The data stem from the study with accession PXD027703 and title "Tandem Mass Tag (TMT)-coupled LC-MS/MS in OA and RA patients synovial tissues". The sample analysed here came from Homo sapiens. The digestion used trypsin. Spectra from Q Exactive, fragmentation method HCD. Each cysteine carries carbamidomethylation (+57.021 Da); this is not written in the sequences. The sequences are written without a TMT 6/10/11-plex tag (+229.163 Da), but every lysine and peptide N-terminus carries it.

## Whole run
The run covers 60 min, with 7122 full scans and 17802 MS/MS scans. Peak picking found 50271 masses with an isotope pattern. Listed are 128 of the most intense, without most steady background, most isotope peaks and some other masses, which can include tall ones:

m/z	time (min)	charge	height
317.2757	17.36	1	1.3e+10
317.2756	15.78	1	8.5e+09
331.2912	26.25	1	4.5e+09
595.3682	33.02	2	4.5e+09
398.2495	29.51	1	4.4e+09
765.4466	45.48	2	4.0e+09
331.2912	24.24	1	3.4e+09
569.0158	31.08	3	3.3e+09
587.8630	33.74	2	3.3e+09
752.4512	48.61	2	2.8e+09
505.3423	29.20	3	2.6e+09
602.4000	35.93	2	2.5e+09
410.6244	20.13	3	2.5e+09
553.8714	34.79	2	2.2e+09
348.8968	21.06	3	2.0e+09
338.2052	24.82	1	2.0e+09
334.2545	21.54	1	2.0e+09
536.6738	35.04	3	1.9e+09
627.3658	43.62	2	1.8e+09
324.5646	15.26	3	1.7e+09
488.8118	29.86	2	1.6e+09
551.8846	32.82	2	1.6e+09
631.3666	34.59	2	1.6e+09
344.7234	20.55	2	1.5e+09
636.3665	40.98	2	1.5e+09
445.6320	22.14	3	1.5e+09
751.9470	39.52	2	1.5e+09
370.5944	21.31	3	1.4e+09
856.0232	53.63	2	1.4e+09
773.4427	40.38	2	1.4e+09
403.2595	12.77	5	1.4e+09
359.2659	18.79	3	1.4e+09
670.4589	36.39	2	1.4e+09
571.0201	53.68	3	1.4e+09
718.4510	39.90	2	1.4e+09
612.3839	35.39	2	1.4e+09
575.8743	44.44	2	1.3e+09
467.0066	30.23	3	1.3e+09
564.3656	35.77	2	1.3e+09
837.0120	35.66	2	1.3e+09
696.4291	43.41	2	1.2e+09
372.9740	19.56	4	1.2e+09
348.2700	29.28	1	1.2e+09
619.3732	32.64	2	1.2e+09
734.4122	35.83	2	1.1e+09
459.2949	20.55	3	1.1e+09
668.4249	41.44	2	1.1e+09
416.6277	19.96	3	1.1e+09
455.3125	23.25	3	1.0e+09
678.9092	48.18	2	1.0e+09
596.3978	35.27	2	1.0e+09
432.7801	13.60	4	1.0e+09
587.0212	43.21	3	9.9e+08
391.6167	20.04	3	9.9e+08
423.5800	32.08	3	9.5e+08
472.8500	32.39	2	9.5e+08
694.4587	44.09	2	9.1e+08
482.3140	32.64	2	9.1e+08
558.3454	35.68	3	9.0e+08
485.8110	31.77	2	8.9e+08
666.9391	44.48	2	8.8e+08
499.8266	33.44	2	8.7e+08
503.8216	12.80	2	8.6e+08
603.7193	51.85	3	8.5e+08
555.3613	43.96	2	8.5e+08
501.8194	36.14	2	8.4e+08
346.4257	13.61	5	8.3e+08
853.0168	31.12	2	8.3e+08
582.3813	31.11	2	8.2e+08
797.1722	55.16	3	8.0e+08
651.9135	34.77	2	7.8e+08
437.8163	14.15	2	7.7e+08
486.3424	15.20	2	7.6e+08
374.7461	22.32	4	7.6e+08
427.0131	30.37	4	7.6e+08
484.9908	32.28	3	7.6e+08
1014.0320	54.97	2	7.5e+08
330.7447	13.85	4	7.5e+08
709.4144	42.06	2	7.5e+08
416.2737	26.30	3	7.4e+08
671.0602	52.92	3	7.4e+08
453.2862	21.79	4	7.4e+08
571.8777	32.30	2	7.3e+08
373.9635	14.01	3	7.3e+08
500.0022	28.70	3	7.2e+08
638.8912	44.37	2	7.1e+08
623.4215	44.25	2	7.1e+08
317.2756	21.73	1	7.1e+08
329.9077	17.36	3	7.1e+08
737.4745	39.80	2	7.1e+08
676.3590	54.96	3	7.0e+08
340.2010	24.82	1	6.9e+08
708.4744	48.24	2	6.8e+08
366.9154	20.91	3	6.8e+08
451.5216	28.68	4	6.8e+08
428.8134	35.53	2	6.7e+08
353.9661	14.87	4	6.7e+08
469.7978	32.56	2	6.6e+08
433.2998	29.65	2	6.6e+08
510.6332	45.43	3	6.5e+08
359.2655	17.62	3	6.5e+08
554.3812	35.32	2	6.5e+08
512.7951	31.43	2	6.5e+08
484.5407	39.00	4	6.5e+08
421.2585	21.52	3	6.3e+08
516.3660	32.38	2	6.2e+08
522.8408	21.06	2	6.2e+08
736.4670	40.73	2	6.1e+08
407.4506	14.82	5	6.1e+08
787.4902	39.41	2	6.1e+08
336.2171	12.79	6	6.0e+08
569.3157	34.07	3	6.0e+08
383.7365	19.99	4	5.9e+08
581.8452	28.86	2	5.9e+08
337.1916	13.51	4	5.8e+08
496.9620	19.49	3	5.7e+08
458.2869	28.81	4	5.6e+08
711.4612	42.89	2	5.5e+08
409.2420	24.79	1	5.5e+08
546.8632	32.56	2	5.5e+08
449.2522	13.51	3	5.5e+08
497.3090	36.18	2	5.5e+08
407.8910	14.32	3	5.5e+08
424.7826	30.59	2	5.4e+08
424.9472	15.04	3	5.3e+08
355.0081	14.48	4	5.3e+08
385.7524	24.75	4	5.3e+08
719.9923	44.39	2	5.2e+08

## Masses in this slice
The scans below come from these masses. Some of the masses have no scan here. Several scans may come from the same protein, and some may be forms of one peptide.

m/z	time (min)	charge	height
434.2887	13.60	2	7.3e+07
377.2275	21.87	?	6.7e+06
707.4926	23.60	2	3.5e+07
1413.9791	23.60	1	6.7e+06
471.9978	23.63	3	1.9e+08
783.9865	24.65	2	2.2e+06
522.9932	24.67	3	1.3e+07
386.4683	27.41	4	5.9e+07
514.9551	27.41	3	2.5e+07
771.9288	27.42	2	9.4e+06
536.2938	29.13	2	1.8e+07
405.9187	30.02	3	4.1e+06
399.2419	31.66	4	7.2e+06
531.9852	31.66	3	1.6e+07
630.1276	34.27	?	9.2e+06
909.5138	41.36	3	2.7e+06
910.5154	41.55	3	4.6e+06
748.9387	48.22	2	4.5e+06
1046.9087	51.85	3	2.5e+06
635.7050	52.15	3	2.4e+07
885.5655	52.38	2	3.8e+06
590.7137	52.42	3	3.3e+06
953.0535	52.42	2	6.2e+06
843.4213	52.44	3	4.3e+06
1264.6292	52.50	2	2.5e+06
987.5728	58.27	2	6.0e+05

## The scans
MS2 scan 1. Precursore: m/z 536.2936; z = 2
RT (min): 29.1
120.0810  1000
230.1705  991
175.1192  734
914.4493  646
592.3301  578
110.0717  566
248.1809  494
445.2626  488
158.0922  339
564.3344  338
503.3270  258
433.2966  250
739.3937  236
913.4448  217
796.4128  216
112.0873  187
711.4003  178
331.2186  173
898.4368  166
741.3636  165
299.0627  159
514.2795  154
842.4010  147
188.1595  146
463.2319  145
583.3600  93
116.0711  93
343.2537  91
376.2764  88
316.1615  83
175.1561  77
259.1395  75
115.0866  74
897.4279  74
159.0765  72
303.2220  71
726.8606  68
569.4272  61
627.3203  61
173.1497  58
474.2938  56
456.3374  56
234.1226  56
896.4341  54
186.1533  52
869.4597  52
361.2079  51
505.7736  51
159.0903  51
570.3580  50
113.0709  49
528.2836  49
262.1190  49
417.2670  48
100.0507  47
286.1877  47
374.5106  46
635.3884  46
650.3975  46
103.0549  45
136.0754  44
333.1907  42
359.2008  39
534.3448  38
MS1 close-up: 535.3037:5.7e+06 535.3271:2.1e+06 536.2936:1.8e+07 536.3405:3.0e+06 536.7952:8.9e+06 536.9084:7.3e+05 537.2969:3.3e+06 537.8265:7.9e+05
Sequence: TNFFGTR (prob. 98%)
Peak identities: {"imm(R-NH3)": 112.0873, "imm(F)": 120.0810, "y1-NH3": 158.0922, "int(GT)": 159.0765, "y1": 175.1192, "tag ion": 230.1705, "int(NF-CO)": 234.1226, "y2-NH3": 259.1395, "int(NF)": 262.1190, "a1": 303.2220, "y3-NH3": 316.1615, "b1": 331.2186, "y3": 333.1907, "a2": 417.2670, "b2": 445.2626, "y4-NH3": 463.2319, "a3": 564.3344, "b3": 592.3301, "y5": 627.3203, "a4": 711.4003, "b4": 739.3937, "y6": 741.3636, "b5": 796.4128}

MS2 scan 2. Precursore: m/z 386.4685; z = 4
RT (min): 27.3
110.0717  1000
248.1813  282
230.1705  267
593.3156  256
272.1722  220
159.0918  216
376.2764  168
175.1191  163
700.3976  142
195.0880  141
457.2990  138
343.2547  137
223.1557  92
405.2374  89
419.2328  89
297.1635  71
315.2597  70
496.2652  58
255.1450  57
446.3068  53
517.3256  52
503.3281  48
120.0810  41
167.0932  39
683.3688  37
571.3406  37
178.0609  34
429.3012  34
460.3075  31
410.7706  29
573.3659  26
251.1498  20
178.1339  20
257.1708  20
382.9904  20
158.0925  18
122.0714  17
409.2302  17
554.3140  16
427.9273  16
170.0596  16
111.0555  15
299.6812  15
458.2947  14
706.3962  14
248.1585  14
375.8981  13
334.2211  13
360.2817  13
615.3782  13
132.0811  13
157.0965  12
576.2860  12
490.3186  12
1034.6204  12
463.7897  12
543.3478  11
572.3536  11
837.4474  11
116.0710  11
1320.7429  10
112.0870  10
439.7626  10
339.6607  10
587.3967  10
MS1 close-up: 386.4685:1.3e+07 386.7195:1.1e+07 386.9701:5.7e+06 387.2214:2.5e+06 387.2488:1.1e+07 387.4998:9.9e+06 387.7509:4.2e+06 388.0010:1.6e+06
Sequence: LNWGHIPSHPR (prob. 99%)
Peak identities: {"imm(H)": 110.0717, "imm(R-NH3)": 112.0870, "y1-NH3": 158.0925, "imm(W)": 159.0918, "int(GH-CO)": 167.0932, "y1": 175.1191, "int(GH)": 195.0880, "int(HI-CO)": 223.1557, "tag ion": 230.1705, "int(HI)": 251.1498, "y2-NH3": 255.1450, "y2": 272.1722, "y5^2": 297.1635, "a1": 315.2597, "b1": 343.2547, "y3": 409.2302, "b5^2": 419.2328, "a2": 429.3012, "b2": 457.2990, "y4": 496.2652, "y5-NH3": 576.2860, "y5": 593.3156, "a3": 615.3782, "b4-NH3": 683.3688, "b4": 700.3976, "y6": 706.3962, "b5": 837.4474}

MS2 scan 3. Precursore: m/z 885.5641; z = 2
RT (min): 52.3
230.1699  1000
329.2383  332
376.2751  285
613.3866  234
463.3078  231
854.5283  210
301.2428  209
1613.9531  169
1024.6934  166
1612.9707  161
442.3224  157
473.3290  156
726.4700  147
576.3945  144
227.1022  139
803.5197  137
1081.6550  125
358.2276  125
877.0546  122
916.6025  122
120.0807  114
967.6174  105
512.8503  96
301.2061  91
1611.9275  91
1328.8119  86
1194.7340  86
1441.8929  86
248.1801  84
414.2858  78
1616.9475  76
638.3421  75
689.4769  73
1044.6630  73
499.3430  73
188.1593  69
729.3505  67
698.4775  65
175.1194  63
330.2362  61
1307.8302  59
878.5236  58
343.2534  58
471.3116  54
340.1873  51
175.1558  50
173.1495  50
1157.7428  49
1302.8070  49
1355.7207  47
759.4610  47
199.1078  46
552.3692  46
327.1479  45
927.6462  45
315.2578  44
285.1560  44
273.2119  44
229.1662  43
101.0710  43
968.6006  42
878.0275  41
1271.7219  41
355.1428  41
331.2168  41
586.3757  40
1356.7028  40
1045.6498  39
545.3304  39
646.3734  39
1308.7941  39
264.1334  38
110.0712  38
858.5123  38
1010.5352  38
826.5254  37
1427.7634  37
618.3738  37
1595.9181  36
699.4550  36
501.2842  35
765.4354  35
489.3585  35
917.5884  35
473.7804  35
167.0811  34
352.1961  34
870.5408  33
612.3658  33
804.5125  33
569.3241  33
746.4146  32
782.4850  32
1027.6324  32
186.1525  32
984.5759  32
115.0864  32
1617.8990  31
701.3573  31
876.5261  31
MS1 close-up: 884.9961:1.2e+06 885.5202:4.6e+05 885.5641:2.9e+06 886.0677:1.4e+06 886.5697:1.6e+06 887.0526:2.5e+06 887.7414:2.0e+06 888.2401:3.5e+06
Sequence: VLGNLQLNLLSK (prob. 99%)
Peak identities: {"imm(Q)": 101.0710, "tag ion": 230.1699, "int(LGN)": 285.1560, "a1": 301.2428, "b1": 329.2383, "y1": 376.2751, "b2": 442.3224, "y2": 463.3078, "b3": 499.3430, "y3": 576.3945, "b4": 613.3866, "y4": 689.4769, "a5": 698.4775, "b5": 726.4700, "y5": 803.5197, "b6": 854.5283, "precursor-NH3^2": 877.0546, "y6": 916.6025, "b7": 967.6174, "y7-NH3": 1027.6324, "y7": 1044.6630, "b8": 1081.6550, "y8": 1157.7428, "b9": 1194.7340, "b10": 1307.8302, "y10": 1328.8119, "y11": 1441.8929}

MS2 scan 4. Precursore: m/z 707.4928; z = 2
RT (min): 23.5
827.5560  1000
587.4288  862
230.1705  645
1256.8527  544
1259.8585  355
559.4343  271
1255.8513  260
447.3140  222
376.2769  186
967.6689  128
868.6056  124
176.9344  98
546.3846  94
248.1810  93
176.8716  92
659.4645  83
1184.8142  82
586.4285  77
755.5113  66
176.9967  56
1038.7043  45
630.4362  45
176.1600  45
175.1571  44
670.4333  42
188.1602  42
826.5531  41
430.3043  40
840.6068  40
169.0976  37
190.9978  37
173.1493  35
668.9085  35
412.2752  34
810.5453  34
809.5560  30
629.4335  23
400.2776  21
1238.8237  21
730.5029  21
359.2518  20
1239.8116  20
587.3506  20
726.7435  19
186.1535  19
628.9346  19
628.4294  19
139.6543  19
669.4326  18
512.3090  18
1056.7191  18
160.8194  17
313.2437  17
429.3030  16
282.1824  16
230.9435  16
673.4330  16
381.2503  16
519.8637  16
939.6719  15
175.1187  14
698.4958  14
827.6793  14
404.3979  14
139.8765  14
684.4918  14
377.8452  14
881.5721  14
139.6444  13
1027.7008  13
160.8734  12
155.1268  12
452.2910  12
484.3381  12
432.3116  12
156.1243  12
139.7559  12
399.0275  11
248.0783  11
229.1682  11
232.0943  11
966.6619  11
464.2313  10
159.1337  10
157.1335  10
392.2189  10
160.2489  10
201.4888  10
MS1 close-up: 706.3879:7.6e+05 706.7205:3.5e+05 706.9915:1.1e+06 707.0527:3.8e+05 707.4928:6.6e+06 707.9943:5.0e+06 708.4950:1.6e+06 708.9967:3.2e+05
Sequence: KPALVAK (prob. 99%)
Peak identities: {"int(PA)": 169.0976, "tag ion": 230.1705, "int(PAL)": 282.1824, "y1-NH3": 359.2518, "y1": 376.2769, "int(PALV)": 381.2503, "y2-H2O": 429.3030, "y2": 447.3140, "b5^2": 484.3381, "b6^2": 519.8637, "y3": 546.3846, "a1": 559.4343, "b1": 587.4288, "y4": 659.4645, "b2": 684.4918, "precursor-H2O^2": 698.4958, "y5": 730.5029, "b3": 755.5113, "y6": 827.5560, "a4": 840.6068, "b4": 868.6056, "a5": 939.6719, "b5": 967.6689, "b6": 1038.7043}

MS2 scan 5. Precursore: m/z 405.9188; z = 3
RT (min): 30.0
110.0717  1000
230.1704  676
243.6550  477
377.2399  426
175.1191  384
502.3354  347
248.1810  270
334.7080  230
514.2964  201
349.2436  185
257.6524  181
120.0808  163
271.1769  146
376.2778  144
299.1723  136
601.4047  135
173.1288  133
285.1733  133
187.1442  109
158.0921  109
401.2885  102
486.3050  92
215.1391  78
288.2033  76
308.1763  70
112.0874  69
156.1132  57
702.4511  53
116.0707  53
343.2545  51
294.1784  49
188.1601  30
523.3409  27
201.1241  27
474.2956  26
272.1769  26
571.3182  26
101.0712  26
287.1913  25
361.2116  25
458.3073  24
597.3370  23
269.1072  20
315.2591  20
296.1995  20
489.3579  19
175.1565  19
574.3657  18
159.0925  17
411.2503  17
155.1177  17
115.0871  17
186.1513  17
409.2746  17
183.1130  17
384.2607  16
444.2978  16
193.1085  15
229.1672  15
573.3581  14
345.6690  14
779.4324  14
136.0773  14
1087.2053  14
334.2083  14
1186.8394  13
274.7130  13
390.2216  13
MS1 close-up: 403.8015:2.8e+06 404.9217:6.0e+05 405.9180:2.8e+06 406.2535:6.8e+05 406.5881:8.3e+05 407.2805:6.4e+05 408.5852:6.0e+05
Sequence: FHTVTLLR (prob. 99%)
Peak identities: {"imm(H)": 110.0717, "imm(R-NH3)": 112.0874, "imm(F)": 120.0808, "y1-NH3": 158.0921, "int(TV-CO)": 173.1288, "y1": 175.1191, "int(TV-H2O)": 183.1130, "int(TL-CO)": 187.1442, "int(TV)": 201.1241, "int(TL)": 215.1391, "tag ion": 230.1704, "b2^2": 257.6524, "y2-NH3": 271.1769, "y2": 288.2033, "b3-H2O^2": 299.1723, "b3^2": 308.1763, "a1": 349.2436, "b1": 377.2399, "y3-NH3": 384.2607, "y3": 401.2885, "y7-H2O^2": 411.2503, "a2": 486.3050, "y4": 502.3354, "b2": 514.2964, "b3-H2O": 597.3370, "y5": 601.4047, "y6": 702.4511}

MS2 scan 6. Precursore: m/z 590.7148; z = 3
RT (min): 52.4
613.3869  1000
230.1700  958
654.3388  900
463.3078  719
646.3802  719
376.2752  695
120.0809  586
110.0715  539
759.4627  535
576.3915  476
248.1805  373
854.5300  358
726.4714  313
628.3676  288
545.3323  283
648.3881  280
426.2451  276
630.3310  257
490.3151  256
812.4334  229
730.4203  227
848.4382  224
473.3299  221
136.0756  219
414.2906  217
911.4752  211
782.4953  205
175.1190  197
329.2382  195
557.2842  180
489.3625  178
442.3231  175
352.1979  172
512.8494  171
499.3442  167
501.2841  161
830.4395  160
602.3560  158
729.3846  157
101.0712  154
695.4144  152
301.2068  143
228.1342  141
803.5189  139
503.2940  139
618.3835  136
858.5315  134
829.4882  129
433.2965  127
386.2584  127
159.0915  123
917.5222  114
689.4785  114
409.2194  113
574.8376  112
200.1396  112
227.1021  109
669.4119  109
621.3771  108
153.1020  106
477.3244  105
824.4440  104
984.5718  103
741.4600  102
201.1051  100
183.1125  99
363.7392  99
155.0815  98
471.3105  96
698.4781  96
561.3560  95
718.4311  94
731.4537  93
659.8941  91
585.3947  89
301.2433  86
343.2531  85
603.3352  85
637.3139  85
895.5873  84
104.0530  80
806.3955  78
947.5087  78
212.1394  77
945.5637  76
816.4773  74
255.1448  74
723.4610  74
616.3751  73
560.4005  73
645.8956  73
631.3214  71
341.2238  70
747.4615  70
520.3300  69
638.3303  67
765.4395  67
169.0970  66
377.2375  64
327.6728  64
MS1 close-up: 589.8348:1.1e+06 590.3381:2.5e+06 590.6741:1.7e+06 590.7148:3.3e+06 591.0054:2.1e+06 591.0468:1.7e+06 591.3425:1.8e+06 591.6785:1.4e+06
The same neutral mass as scan 3, in a different charge state and at about the same time. Recurring here: scan 3's b4, b5, b6, y1, y2, y3, y4 and y5.
Sequence: VLGNLQLNLLSK (prob. 99%)
Peak identities: {"imm(Q)": 101.0712, "tag ion": 230.1700, "a1": 301.2433, "b1": 329.2382, "y1": 376.2752, "b2": 442.3231, "y2": 463.3078, "b3": 499.3442, "y3": 576.3915, "a4": 585.3947, "b4": 613.3869, "y4": 689.4785, "a5": 698.4781, "b5": 726.4714, "y5": 803.5189, "b6": 854.5300}

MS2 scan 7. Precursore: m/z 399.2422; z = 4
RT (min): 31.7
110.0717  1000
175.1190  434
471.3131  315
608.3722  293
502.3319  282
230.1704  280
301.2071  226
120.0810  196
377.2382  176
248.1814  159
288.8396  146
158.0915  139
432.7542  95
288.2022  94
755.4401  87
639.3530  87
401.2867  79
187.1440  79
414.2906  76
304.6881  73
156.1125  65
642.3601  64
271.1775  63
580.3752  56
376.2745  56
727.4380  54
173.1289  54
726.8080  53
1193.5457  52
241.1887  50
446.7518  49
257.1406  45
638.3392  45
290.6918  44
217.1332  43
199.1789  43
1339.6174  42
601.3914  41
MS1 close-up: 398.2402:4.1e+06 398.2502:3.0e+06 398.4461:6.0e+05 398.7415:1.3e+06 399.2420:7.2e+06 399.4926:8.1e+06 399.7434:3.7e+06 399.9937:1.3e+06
Against scan 5, the neutral mass is about 378.21 Da heavier. Shared peaks include scan 5's y1, y2, y3 and y4. Shifted by that mass, divided by the ion's charge: that scan's b1 to 755.4401 (b5 here), b2^2 to 446.7518 (b6^2 here).
Sequence: ALGHFHTVTLLR (prob. 99%)
Peak identities: {"imm(H)": 110.0717, "imm(F)": 120.0810, "y1-NH3": 158.0915, "y1": 175.1190, "tag ion": 230.1704, "y2-NH3": 271.1775, "y2": 288.2022, "b1": 301.2071, "b4^2": 304.6881, "y3": 401.2867, "b2": 414.2906, "b6^2": 446.7518, "b3": 471.3131, "y4": 502.3319, "a4": 580.3752, "b4": 608.3722, "b5": 755.4401}

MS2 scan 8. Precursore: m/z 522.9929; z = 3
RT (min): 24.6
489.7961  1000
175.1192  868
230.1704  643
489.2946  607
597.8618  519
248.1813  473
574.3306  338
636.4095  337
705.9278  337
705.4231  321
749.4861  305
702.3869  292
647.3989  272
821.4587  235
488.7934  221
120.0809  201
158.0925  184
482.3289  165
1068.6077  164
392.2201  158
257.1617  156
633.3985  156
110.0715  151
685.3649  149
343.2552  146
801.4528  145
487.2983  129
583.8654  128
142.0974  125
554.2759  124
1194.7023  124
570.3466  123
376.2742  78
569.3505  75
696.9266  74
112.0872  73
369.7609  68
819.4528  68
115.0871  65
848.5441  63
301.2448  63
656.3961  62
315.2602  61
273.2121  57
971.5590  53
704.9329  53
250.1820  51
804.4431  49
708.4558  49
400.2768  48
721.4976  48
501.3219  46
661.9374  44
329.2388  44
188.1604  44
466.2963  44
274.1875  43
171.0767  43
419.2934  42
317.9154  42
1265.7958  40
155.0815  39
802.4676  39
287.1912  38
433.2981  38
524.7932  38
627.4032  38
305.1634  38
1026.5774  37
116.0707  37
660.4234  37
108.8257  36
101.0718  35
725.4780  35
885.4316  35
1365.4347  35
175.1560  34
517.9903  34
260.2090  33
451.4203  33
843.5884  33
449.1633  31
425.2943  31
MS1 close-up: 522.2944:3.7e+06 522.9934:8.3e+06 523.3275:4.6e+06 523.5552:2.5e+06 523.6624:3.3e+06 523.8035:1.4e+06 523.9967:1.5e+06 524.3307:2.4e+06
Sequence: LRPGIVQSGGVVR (prob. 99%)
Peak identities: {"imm(Q)": 101.0718, "imm(R-NH3)": 112.0872, "int(PG)": 155.0815, "y1-NH3": 158.0925, "y1": 175.1192, "tag ion": 230.1704, "b2^2": 250.1820, "y2-NH3": 257.1617, "y2": 274.1875, "a1": 315.2602, "b1": 343.2552, "y8-H2O^2": 392.2201, "b6^2": 433.2981, "b2-NH3": 482.3289, "y5": 487.2983, "b9^2": 569.3505, "y6": 574.3306, "b10^2": 597.8618, "b4-NH3": 636.4095, "b11^2": 647.3989, "y7-NH3": 685.3649, "b12^2": 696.9266, "y7": 702.3869, "b5-NH3": 749.4861, "y8": 801.4528, "b6-NH3": 848.5441, "y10": 971.5590, "y11": 1068.6077, "b10": 1194.7023}

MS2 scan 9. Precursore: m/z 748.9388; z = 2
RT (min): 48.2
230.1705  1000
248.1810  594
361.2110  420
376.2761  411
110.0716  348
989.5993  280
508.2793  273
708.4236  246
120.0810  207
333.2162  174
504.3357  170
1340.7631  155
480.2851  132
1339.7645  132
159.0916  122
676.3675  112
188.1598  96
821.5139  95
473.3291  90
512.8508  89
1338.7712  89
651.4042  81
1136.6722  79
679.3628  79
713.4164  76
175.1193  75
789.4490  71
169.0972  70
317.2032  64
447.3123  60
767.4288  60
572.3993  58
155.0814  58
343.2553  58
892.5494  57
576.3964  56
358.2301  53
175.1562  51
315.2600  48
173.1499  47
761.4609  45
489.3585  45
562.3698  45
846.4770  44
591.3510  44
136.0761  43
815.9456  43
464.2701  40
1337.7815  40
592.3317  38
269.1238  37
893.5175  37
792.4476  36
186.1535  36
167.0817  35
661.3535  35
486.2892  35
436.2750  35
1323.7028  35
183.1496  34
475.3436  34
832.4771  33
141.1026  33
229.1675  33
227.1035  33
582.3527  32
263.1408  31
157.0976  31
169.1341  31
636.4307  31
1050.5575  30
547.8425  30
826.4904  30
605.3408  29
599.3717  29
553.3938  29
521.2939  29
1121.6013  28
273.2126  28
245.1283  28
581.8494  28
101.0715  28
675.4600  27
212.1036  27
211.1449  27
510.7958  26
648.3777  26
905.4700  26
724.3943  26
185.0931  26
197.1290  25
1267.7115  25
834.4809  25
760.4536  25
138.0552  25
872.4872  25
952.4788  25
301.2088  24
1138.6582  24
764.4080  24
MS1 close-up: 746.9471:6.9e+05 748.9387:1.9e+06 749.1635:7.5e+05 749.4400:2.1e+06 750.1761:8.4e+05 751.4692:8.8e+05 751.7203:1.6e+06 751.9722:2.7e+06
Sequence: MFPALGFGAK (prob. 99%)
Peak identities: {"imm(F)": 120.0810, "tag ion": 230.1705, "a1": 333.2162, "b1": 361.2110, "y1": 376.2761, "y2": 447.3123, "a2": 480.2851, "y3": 504.3357, "b2": 508.2793, "b3": 605.3408, "a4": 648.3777, "y4": 651.4042, "b4": 676.3675, "y5": 708.4236, "a5": 761.4609, "b5": 789.4490, "y6": 821.5139, "b6": 846.4770, "y7": 892.5494, "y8": 989.5993, "b8": 1050.5575, "b9": 1121.6013, "y9": 1136.6722}

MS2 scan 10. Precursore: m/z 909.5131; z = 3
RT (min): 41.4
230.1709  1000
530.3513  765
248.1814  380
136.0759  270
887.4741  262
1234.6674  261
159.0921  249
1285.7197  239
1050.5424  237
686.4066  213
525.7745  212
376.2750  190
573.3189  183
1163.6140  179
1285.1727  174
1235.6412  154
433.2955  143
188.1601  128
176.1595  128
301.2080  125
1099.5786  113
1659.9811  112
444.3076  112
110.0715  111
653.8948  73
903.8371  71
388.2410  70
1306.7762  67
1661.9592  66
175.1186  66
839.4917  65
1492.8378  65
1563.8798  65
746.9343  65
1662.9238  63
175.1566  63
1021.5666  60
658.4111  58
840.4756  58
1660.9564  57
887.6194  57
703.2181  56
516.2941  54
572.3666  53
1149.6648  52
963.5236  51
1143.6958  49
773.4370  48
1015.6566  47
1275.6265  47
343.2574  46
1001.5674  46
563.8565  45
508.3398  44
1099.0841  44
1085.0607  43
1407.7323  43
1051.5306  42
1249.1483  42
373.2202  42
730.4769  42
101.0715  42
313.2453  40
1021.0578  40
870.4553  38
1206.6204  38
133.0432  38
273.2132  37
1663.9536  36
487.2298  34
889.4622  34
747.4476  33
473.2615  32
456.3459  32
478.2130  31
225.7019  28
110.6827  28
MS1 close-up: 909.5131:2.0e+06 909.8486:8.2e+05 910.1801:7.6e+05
Sequence: ASQGISNYLAWYQQKPGK (prob. 99%)
Peak identities: {"imm(Q)": 101.0715, "imm(Y)": 136.0759, "imm(W)": 159.0921, "tag ion": 230.1709, "a1": 273.2132, "b1": 301.2080, "y1": 376.2750, "b2": 388.2410, "y2": 433.2955, "y4^2": 444.3076, "y5^2": 508.3398, "b3": 516.2941, "y3": 530.3513, "y6-NH3^2": 563.8565, "y6^2": 572.3666, "b4": 573.3189, "y7^2": 653.8948, "a5": 658.4111, "b5": 686.4066, "y8^2": 746.9343, "b6": 773.4370, "b7-NH3": 870.4553, "b7": 887.4741, "y4": 887.6194, "precursor-NH3^3": 903.8371, "y5": 1015.6566, "y13^2": 1021.0578, "y13^2 M+1": 1021.5666, "b8": 1050.5424, "b15^2": 1099.0841, "b15^2 M+1": 1099.5786, "b9": 1163.6140, "b10": 1234.6674, "y7": 1306.7762, "y9": 1563.8798, "y10-NH3": 1659.9811}

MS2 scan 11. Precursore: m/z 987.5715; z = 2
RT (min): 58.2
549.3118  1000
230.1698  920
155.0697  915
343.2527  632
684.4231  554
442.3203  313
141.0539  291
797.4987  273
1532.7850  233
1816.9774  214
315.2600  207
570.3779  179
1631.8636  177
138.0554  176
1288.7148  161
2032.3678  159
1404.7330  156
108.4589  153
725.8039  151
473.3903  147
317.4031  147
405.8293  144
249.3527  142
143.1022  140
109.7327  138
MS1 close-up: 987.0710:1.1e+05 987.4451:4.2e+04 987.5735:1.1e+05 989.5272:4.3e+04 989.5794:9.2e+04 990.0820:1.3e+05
Sequence: LVQNIIQ[Deamidated]TAVDQFVR (prob. 70%); or LVQNIIQTAVDQFVR picked at isotope +1 (prob. 5%)
A deamidated peptide is hard to tell from a heavier isotope of the unmodified one.
Peak identities (best match): {"tag ion": 230.1698, "a1": 315.2600, "b1": 343.2527, "b2": 442.3203, "y4": 549.3118, "b3": 570.3779, "b4": 684.4231, "b5": 797.4987, "y12": 1404.7330, "y13": 1532.7850, "y14": 1631.8636}

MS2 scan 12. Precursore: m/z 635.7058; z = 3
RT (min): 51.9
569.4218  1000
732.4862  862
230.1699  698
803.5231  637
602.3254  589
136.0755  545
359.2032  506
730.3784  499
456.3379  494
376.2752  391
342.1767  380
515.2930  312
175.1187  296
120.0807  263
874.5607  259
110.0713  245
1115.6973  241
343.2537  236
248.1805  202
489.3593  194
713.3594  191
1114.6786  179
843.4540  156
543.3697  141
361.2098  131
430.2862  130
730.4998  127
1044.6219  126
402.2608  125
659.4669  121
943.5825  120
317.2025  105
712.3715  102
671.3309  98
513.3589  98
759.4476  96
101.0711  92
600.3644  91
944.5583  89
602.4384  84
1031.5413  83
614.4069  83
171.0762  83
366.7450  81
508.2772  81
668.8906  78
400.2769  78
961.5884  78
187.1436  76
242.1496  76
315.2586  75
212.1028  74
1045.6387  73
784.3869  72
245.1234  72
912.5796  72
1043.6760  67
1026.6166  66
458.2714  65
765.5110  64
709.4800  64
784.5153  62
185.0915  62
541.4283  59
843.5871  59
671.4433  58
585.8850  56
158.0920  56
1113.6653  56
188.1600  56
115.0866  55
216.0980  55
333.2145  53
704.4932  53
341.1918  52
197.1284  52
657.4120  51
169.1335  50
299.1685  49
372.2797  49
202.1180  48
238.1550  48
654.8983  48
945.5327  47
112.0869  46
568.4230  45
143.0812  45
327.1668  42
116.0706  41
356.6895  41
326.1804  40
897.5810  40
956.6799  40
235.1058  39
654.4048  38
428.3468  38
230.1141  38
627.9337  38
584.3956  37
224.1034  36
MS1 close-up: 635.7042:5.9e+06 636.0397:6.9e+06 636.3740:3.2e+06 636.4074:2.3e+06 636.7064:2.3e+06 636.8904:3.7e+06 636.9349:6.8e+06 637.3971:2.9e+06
Sequence: LLIYAASTLQSGVPSR (prob. 99%)
Peak identities: {"imm(Q)": 101.0711, "imm(R-NH3)": 112.0869, "int(AA-CO)": 115.0866, "imm(Y)": 136.0755, "int(AA)": 143.0812, "y1-NH3": 158.0920, "int(VP-CO)": 169.1335, "y1": 175.1187, "int(PS)": 185.0915, "int(VP)": 197.1284, "int(AAS-H2O)": 212.1028, "int(QS)": 216.0980, "int(AAS)": 230.1141, "tag ion": 230.1699, "int(YA)": 235.1058, "int(LQ)": 242.1496, "y2-NH3": 245.1234, "a1": 315.2586, "y3-H2O": 341.1918, "y3-NH3": 342.1767, "b1": 343.2537, "y7-H2O^2": 356.6895, "y3": 359.2032, "a2": 428.3468, "b2": 456.3379, "y4": 458.2714, "y5": 515.2930, "a3": 541.4283, "b3": 569.4218, "y6": 602.3254, "a4": 704.4932, "y7-H2O": 712.3715, "y7-NH3": 713.3594, "y7": 730.3784, "b4": 732.4862, "b5": 803.5231, "b6": 874.5607, "b7-H2O": 943.5825, "b7": 961.5884, "y10": 1031.5413, "b8-H2O": 1044.6219}

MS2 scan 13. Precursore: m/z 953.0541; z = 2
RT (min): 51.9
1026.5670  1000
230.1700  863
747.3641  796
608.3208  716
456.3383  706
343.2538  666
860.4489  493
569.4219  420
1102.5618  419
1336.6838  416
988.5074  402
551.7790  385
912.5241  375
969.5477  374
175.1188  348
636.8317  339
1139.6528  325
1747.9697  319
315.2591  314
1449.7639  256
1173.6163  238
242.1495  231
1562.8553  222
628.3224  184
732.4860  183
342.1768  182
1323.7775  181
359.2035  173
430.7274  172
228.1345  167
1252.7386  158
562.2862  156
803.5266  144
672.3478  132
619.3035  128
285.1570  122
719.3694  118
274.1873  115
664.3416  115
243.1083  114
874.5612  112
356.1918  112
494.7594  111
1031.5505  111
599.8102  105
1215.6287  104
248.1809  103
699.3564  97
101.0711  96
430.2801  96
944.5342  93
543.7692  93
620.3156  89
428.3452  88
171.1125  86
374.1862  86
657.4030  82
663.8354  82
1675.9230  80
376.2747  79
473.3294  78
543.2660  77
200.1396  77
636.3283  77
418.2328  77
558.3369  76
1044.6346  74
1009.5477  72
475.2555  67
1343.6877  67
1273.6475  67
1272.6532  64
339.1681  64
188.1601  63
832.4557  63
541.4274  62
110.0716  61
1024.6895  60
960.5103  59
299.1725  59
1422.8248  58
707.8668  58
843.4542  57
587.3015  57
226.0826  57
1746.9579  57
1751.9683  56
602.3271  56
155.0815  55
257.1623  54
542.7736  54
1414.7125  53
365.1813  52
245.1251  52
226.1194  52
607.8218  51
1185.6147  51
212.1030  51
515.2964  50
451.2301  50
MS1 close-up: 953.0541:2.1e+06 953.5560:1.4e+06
Same neutral mass as scan 12, in a different charge state and at about the same time. The peaks in common include scan 12's b4, b5, b6, y1, y3, y5, y6 and y10.
Sequence: LLIYAASTLQSGVPSR (prob. 99%)
Peak identities: {"imm(Q)": 101.0711, "y1": 175.1188, "tag ion": 230.1700, "y2-NH3": 245.1251, "a1": 315.2591, "y3-NH3": 342.1768, "b1": 343.2538, "y3": 359.2035, "a2": 428.3452, "b2": 456.3383, "y5": 515.2964, "a3": 541.4274, "b3": 569.4219, "y6": 602.3271, "b4": 732.4860, "b5": 803.5266, "b6": 874.5612, "y10": 1031.5505, "b8-H2O": 1044.6346, "y12": 1173.6163, "y13": 1336.6838, "y14": 1449.7639, "y15": 1562.8553}

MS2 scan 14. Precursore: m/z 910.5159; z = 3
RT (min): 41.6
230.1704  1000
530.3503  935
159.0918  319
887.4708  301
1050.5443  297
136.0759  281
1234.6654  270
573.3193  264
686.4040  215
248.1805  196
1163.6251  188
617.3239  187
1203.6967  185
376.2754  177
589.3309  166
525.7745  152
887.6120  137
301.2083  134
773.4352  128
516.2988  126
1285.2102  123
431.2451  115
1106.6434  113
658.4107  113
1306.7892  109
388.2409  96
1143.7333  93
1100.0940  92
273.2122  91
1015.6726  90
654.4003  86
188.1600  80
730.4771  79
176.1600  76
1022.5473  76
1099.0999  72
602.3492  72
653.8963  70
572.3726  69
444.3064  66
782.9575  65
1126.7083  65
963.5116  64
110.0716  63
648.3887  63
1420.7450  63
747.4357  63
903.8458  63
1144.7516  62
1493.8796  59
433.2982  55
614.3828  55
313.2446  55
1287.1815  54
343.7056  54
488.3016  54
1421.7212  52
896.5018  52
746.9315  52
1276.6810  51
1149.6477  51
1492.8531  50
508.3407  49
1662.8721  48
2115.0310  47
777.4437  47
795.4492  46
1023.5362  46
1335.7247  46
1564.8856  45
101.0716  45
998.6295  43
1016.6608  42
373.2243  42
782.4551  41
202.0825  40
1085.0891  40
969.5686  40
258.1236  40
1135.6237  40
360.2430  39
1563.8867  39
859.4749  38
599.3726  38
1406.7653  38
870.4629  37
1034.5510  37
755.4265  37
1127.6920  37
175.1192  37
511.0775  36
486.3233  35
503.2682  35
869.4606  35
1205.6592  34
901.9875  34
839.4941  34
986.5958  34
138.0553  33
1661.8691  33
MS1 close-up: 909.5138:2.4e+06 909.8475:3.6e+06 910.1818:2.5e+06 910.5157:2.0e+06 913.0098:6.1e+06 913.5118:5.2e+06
Sequence: ASQGISNYLAWYQQKPGK picked at isotope +3 (prob. 99%)
Peak identities: {"imm(Q)": 101.0716, "imm(Y)": 136.0759, "imm(W)": 159.0918, "int(SN)": 202.0825, "tag ion": 230.1704, "int(AW)": 258.1236, "a1": 273.2122, "b1": 301.2083, "a2": 360.2430, "y1": 376.2754, "b2": 388.2409, "y2": 433.2982, "y4^2": 444.3064, "int(QK)": 486.3233, "a3": 488.3016, "y5^2": 508.3407, "b3": 516.2988, "y3": 530.3503, "y6^2": 572.3726, "b4": 573.3193, "int(QQK)": 614.3828, "y7^2": 653.8963, "y7^2 M+1": 654.4003, "a5": 658.4107, "b5": 686.4040, "y8^2": 746.9315, "y8^2 M+1": 747.4357, "b6-H2O": 755.4265, "b6": 773.4352, "int(YQQK)": 777.4437, "y9^2": 782.4551, "y9^2 M+1": 782.9575, "b7-H2O": 869.4606, "b7-NH3": 870.4629, "b7": 887.4708, "y4": 887.6120, "precursor-NH3^3": 903.8458, "y5-NH3": 998.6295, "y5": 1015.6726, "a8": 1022.5473, "b8": 1050.5443, "b15^2": 1099.0999, "y6-NH3": 1126.7083, "y6": 1143.7333, "b9": 1163.6251, "b10": 1234.6654, "y7": 1306.7892, "b11": 1420.7450, "y8": 1492.8531, "y9": 1563.8867, "y9 M+1": 1564.8856}

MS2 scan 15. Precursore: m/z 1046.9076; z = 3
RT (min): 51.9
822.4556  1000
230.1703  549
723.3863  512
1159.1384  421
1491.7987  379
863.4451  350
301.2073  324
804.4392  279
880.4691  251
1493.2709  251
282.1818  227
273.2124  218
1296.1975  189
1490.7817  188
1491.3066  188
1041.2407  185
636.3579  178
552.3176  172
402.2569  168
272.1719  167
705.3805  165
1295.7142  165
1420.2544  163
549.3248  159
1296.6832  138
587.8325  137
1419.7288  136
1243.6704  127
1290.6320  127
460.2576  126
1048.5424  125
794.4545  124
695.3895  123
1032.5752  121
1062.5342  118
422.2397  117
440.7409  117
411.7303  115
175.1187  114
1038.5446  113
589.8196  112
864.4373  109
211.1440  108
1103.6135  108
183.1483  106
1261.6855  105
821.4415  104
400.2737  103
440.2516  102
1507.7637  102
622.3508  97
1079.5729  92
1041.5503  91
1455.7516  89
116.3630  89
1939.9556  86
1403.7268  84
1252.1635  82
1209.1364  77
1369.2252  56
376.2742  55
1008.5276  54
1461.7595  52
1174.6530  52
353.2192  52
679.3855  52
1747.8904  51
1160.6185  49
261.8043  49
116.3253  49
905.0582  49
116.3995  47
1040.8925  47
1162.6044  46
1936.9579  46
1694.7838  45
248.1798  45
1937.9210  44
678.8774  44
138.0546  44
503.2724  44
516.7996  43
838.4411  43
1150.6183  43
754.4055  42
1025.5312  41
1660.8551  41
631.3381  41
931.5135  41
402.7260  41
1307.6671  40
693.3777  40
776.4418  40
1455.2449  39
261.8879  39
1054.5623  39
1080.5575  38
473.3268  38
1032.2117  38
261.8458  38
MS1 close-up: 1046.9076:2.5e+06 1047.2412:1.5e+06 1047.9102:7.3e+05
Sequence: ATFSSVPLAASISAVSLEVAQPGPSNRPR (prob. 99%)
Peak identities: {"y1": 175.1187, "int(PL-CO)": 183.1483, "int(PL)": 211.1440, "tag ion": 230.1703, "y2": 272.1719, "a1": 273.2124, "int(PLA)": 282.1818, "b1": 301.2073, "int(PLAA)": 353.2192, "b2": 402.2569, "int(PLAAS)": 440.2516, "y8^2": 440.7409, "b3": 549.3248, "y11^2": 589.8196, "b4": 636.3579, "a5": 695.3895, "b5-H2O": 705.3805, "b5": 723.3863, "y14^2": 754.4055, "a6": 794.4545, "b6-H2O": 804.4392, "b6": 822.4556, "y8-NH3": 863.4451, "y8": 880.4691, "y9": 1008.5276, "b8": 1032.5752, "precursor-H2O^3": 1040.8925, "precursor-NH3^3": 1041.2407, "y10-NH3": 1062.5342, "y10": 1079.5729, "b9": 1103.6135, "y23-NH3^2": 1150.6183, "y23^2": 1159.1384, "y11-H2O": 1160.6185, "b10": 1174.6530, "b11-H2O": 1243.6704, "y25^2": 1252.1635, "b11": 1261.6855, "y12-NH3": 1290.6320, "y26^2": 1295.7142, "y12": 1307.6671, "y27^2": 1369.2252, "y13-NH3": 1403.7268, "y14-NH3": 1490.7817, "y16-NH3": 1660.8551, "y17-NH3": 1747.8904}

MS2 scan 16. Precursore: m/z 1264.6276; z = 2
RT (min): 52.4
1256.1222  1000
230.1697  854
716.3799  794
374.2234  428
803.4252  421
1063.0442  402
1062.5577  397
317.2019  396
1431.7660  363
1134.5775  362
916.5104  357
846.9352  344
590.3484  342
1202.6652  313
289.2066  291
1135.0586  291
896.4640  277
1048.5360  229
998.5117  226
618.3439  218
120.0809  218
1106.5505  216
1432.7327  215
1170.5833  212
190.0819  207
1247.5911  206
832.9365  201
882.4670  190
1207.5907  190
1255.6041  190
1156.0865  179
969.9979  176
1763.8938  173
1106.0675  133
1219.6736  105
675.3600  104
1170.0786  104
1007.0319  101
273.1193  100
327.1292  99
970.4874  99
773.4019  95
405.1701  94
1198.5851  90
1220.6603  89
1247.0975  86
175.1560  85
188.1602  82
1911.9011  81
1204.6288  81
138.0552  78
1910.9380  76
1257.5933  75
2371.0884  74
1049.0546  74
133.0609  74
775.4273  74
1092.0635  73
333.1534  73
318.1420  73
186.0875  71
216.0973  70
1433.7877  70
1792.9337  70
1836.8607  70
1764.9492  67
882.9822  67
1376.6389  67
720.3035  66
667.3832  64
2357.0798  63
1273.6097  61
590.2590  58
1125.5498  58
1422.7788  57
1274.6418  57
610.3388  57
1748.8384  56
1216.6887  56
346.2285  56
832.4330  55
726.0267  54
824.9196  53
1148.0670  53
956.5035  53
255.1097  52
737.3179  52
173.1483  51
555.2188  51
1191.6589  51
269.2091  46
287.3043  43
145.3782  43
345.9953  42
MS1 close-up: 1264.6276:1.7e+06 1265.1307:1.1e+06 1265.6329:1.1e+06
Sequence: SGPFGQIFRPDNFVFGQSGAGN (prob. 99%)
Peak identities: {"imm(F)": 120.0809, "y1": 133.0609, "int(GQ)": 186.0875, "y2": 190.0819, "int(QS)": 216.0973, "tag ion": 230.1697, "int(GQS-H2O)": 255.1097, "int(GQS)": 273.1193, "a1": 289.2066, "b1": 317.2019, "y4": 318.1420, "int(PDN)": 327.1292, "int(FGQ)": 333.1534, "a2": 346.2285, "b2": 374.2234, "y5": 405.1701, "y7": 590.2590, "a4": 590.3484, "b4": 618.3439, "b5": 675.3600, "b11^2": 716.3799, "y8-NH3": 720.3035, "y8": 737.3179, "b12^2": 773.4019, "a6": 775.4273, "b6": 803.4252, "b13^2": 846.9352, "b14^2": 896.4640, "b7": 916.5104, "b15^2": 969.9979, "b16^2": 998.5117, "b17^2": 1062.5577, "b18^2": 1106.0675, "y21^2": 1106.5505, "b19-H2O^2": 1125.5498, "b19^2": 1134.5775, "b20^2": 1170.0786, "b20^2 M+1": 1170.5833, "b21^2": 1198.5851, "b9-NH3": 1202.6652, "b9": 1219.6736, "precursor-H2O^2": 1255.6041, "precursor-NH3^2": 1256.1222, "b11": 1431.7660, "y17-NH3": 1836.8607, "y18": 1910.9380}

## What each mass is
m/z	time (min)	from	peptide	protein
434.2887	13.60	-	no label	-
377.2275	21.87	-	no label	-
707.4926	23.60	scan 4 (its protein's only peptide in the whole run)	KPALVAK	EEF1D (or a close relative) (rests on one peptide)
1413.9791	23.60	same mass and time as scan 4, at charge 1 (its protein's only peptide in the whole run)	KPALVAK	EEF1D (or a close relative) (rests on one peptide)
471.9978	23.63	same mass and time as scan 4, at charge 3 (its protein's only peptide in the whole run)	KPALVAK	EEF1D (or a close relative) (rests on one peptide)
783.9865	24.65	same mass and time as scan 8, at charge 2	LRPGIVQSGGVVR	HSPG2
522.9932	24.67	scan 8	LRPGIVQSGGVVR	HSPG2
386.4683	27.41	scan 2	LNWGHIPSHPR	HSPG2
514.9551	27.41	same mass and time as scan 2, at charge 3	LNWGHIPSHPR	HSPG2
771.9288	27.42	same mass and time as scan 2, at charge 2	LNWGHIPSHPR	HSPG2
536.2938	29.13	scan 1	TNFFGTR	CBR1
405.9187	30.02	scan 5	FHTVTLLR	HSPG2
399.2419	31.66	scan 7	ALGHFHTVTLLR	HSPG2
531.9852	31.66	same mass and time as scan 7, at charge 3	ALGHFHTVTLLR	HSPG2
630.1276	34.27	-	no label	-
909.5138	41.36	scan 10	ASQGISNYLAWYQQKPGK	IGKV1-27
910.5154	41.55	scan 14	ASQGISNYLAWYQQKPGK picked at isotope +3	IGKV1-27
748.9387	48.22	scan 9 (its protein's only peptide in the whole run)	MFPALGFGAK	CPNE8 (or a close relative) (rests on one peptide)
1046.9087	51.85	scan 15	ATFSSVPLAASISAVSLEVAQPGPSNRPR	HSPG2
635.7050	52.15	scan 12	LLIYAASTLQSGVPSR	IGKV1-27 (or a close relative)
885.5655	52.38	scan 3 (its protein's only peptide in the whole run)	VLGNLQLNLLSK	EXOC7 (rests on one peptide)
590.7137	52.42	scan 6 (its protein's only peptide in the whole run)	VLGNLQLNLLSK	EXOC7 (rests on one peptide)
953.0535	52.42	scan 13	LLIYAASTLQSGVPSR	IGKV1-27 (or a close relative)
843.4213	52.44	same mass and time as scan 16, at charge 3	SGPFGQIFRPDNFVFGQSGAGN	TUBB (or a close relative)
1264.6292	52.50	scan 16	SGPFGQIFRPDNFVFGQSGAGN	TUBB (or a close relative)
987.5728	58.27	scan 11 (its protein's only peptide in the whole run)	LVQNIIQ[Deamidated]TAVDQFVR (uncertain)	AKAP12, if the peptide is right (rests on one peptide)

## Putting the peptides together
- Scans 2, 5, 7, 8 and 15: 5 peptides of Basement membrane-specific heparan sulfate proteoglycan core protein (HSPG2, P98160). These scans cover residues 442-452, 1495-1523, 3529-3541 and 3753-3764 of its 4391 residues.
- Scans 10, 12, 13 and 14: 2 peptides of Immunoglobulin kappa variable 1-27 (IGKV1-27, A0A075B6S5). These scans cover residues 47-64 and 68-83 of its 117 residues. 1 of the peptides could also come from a close relative.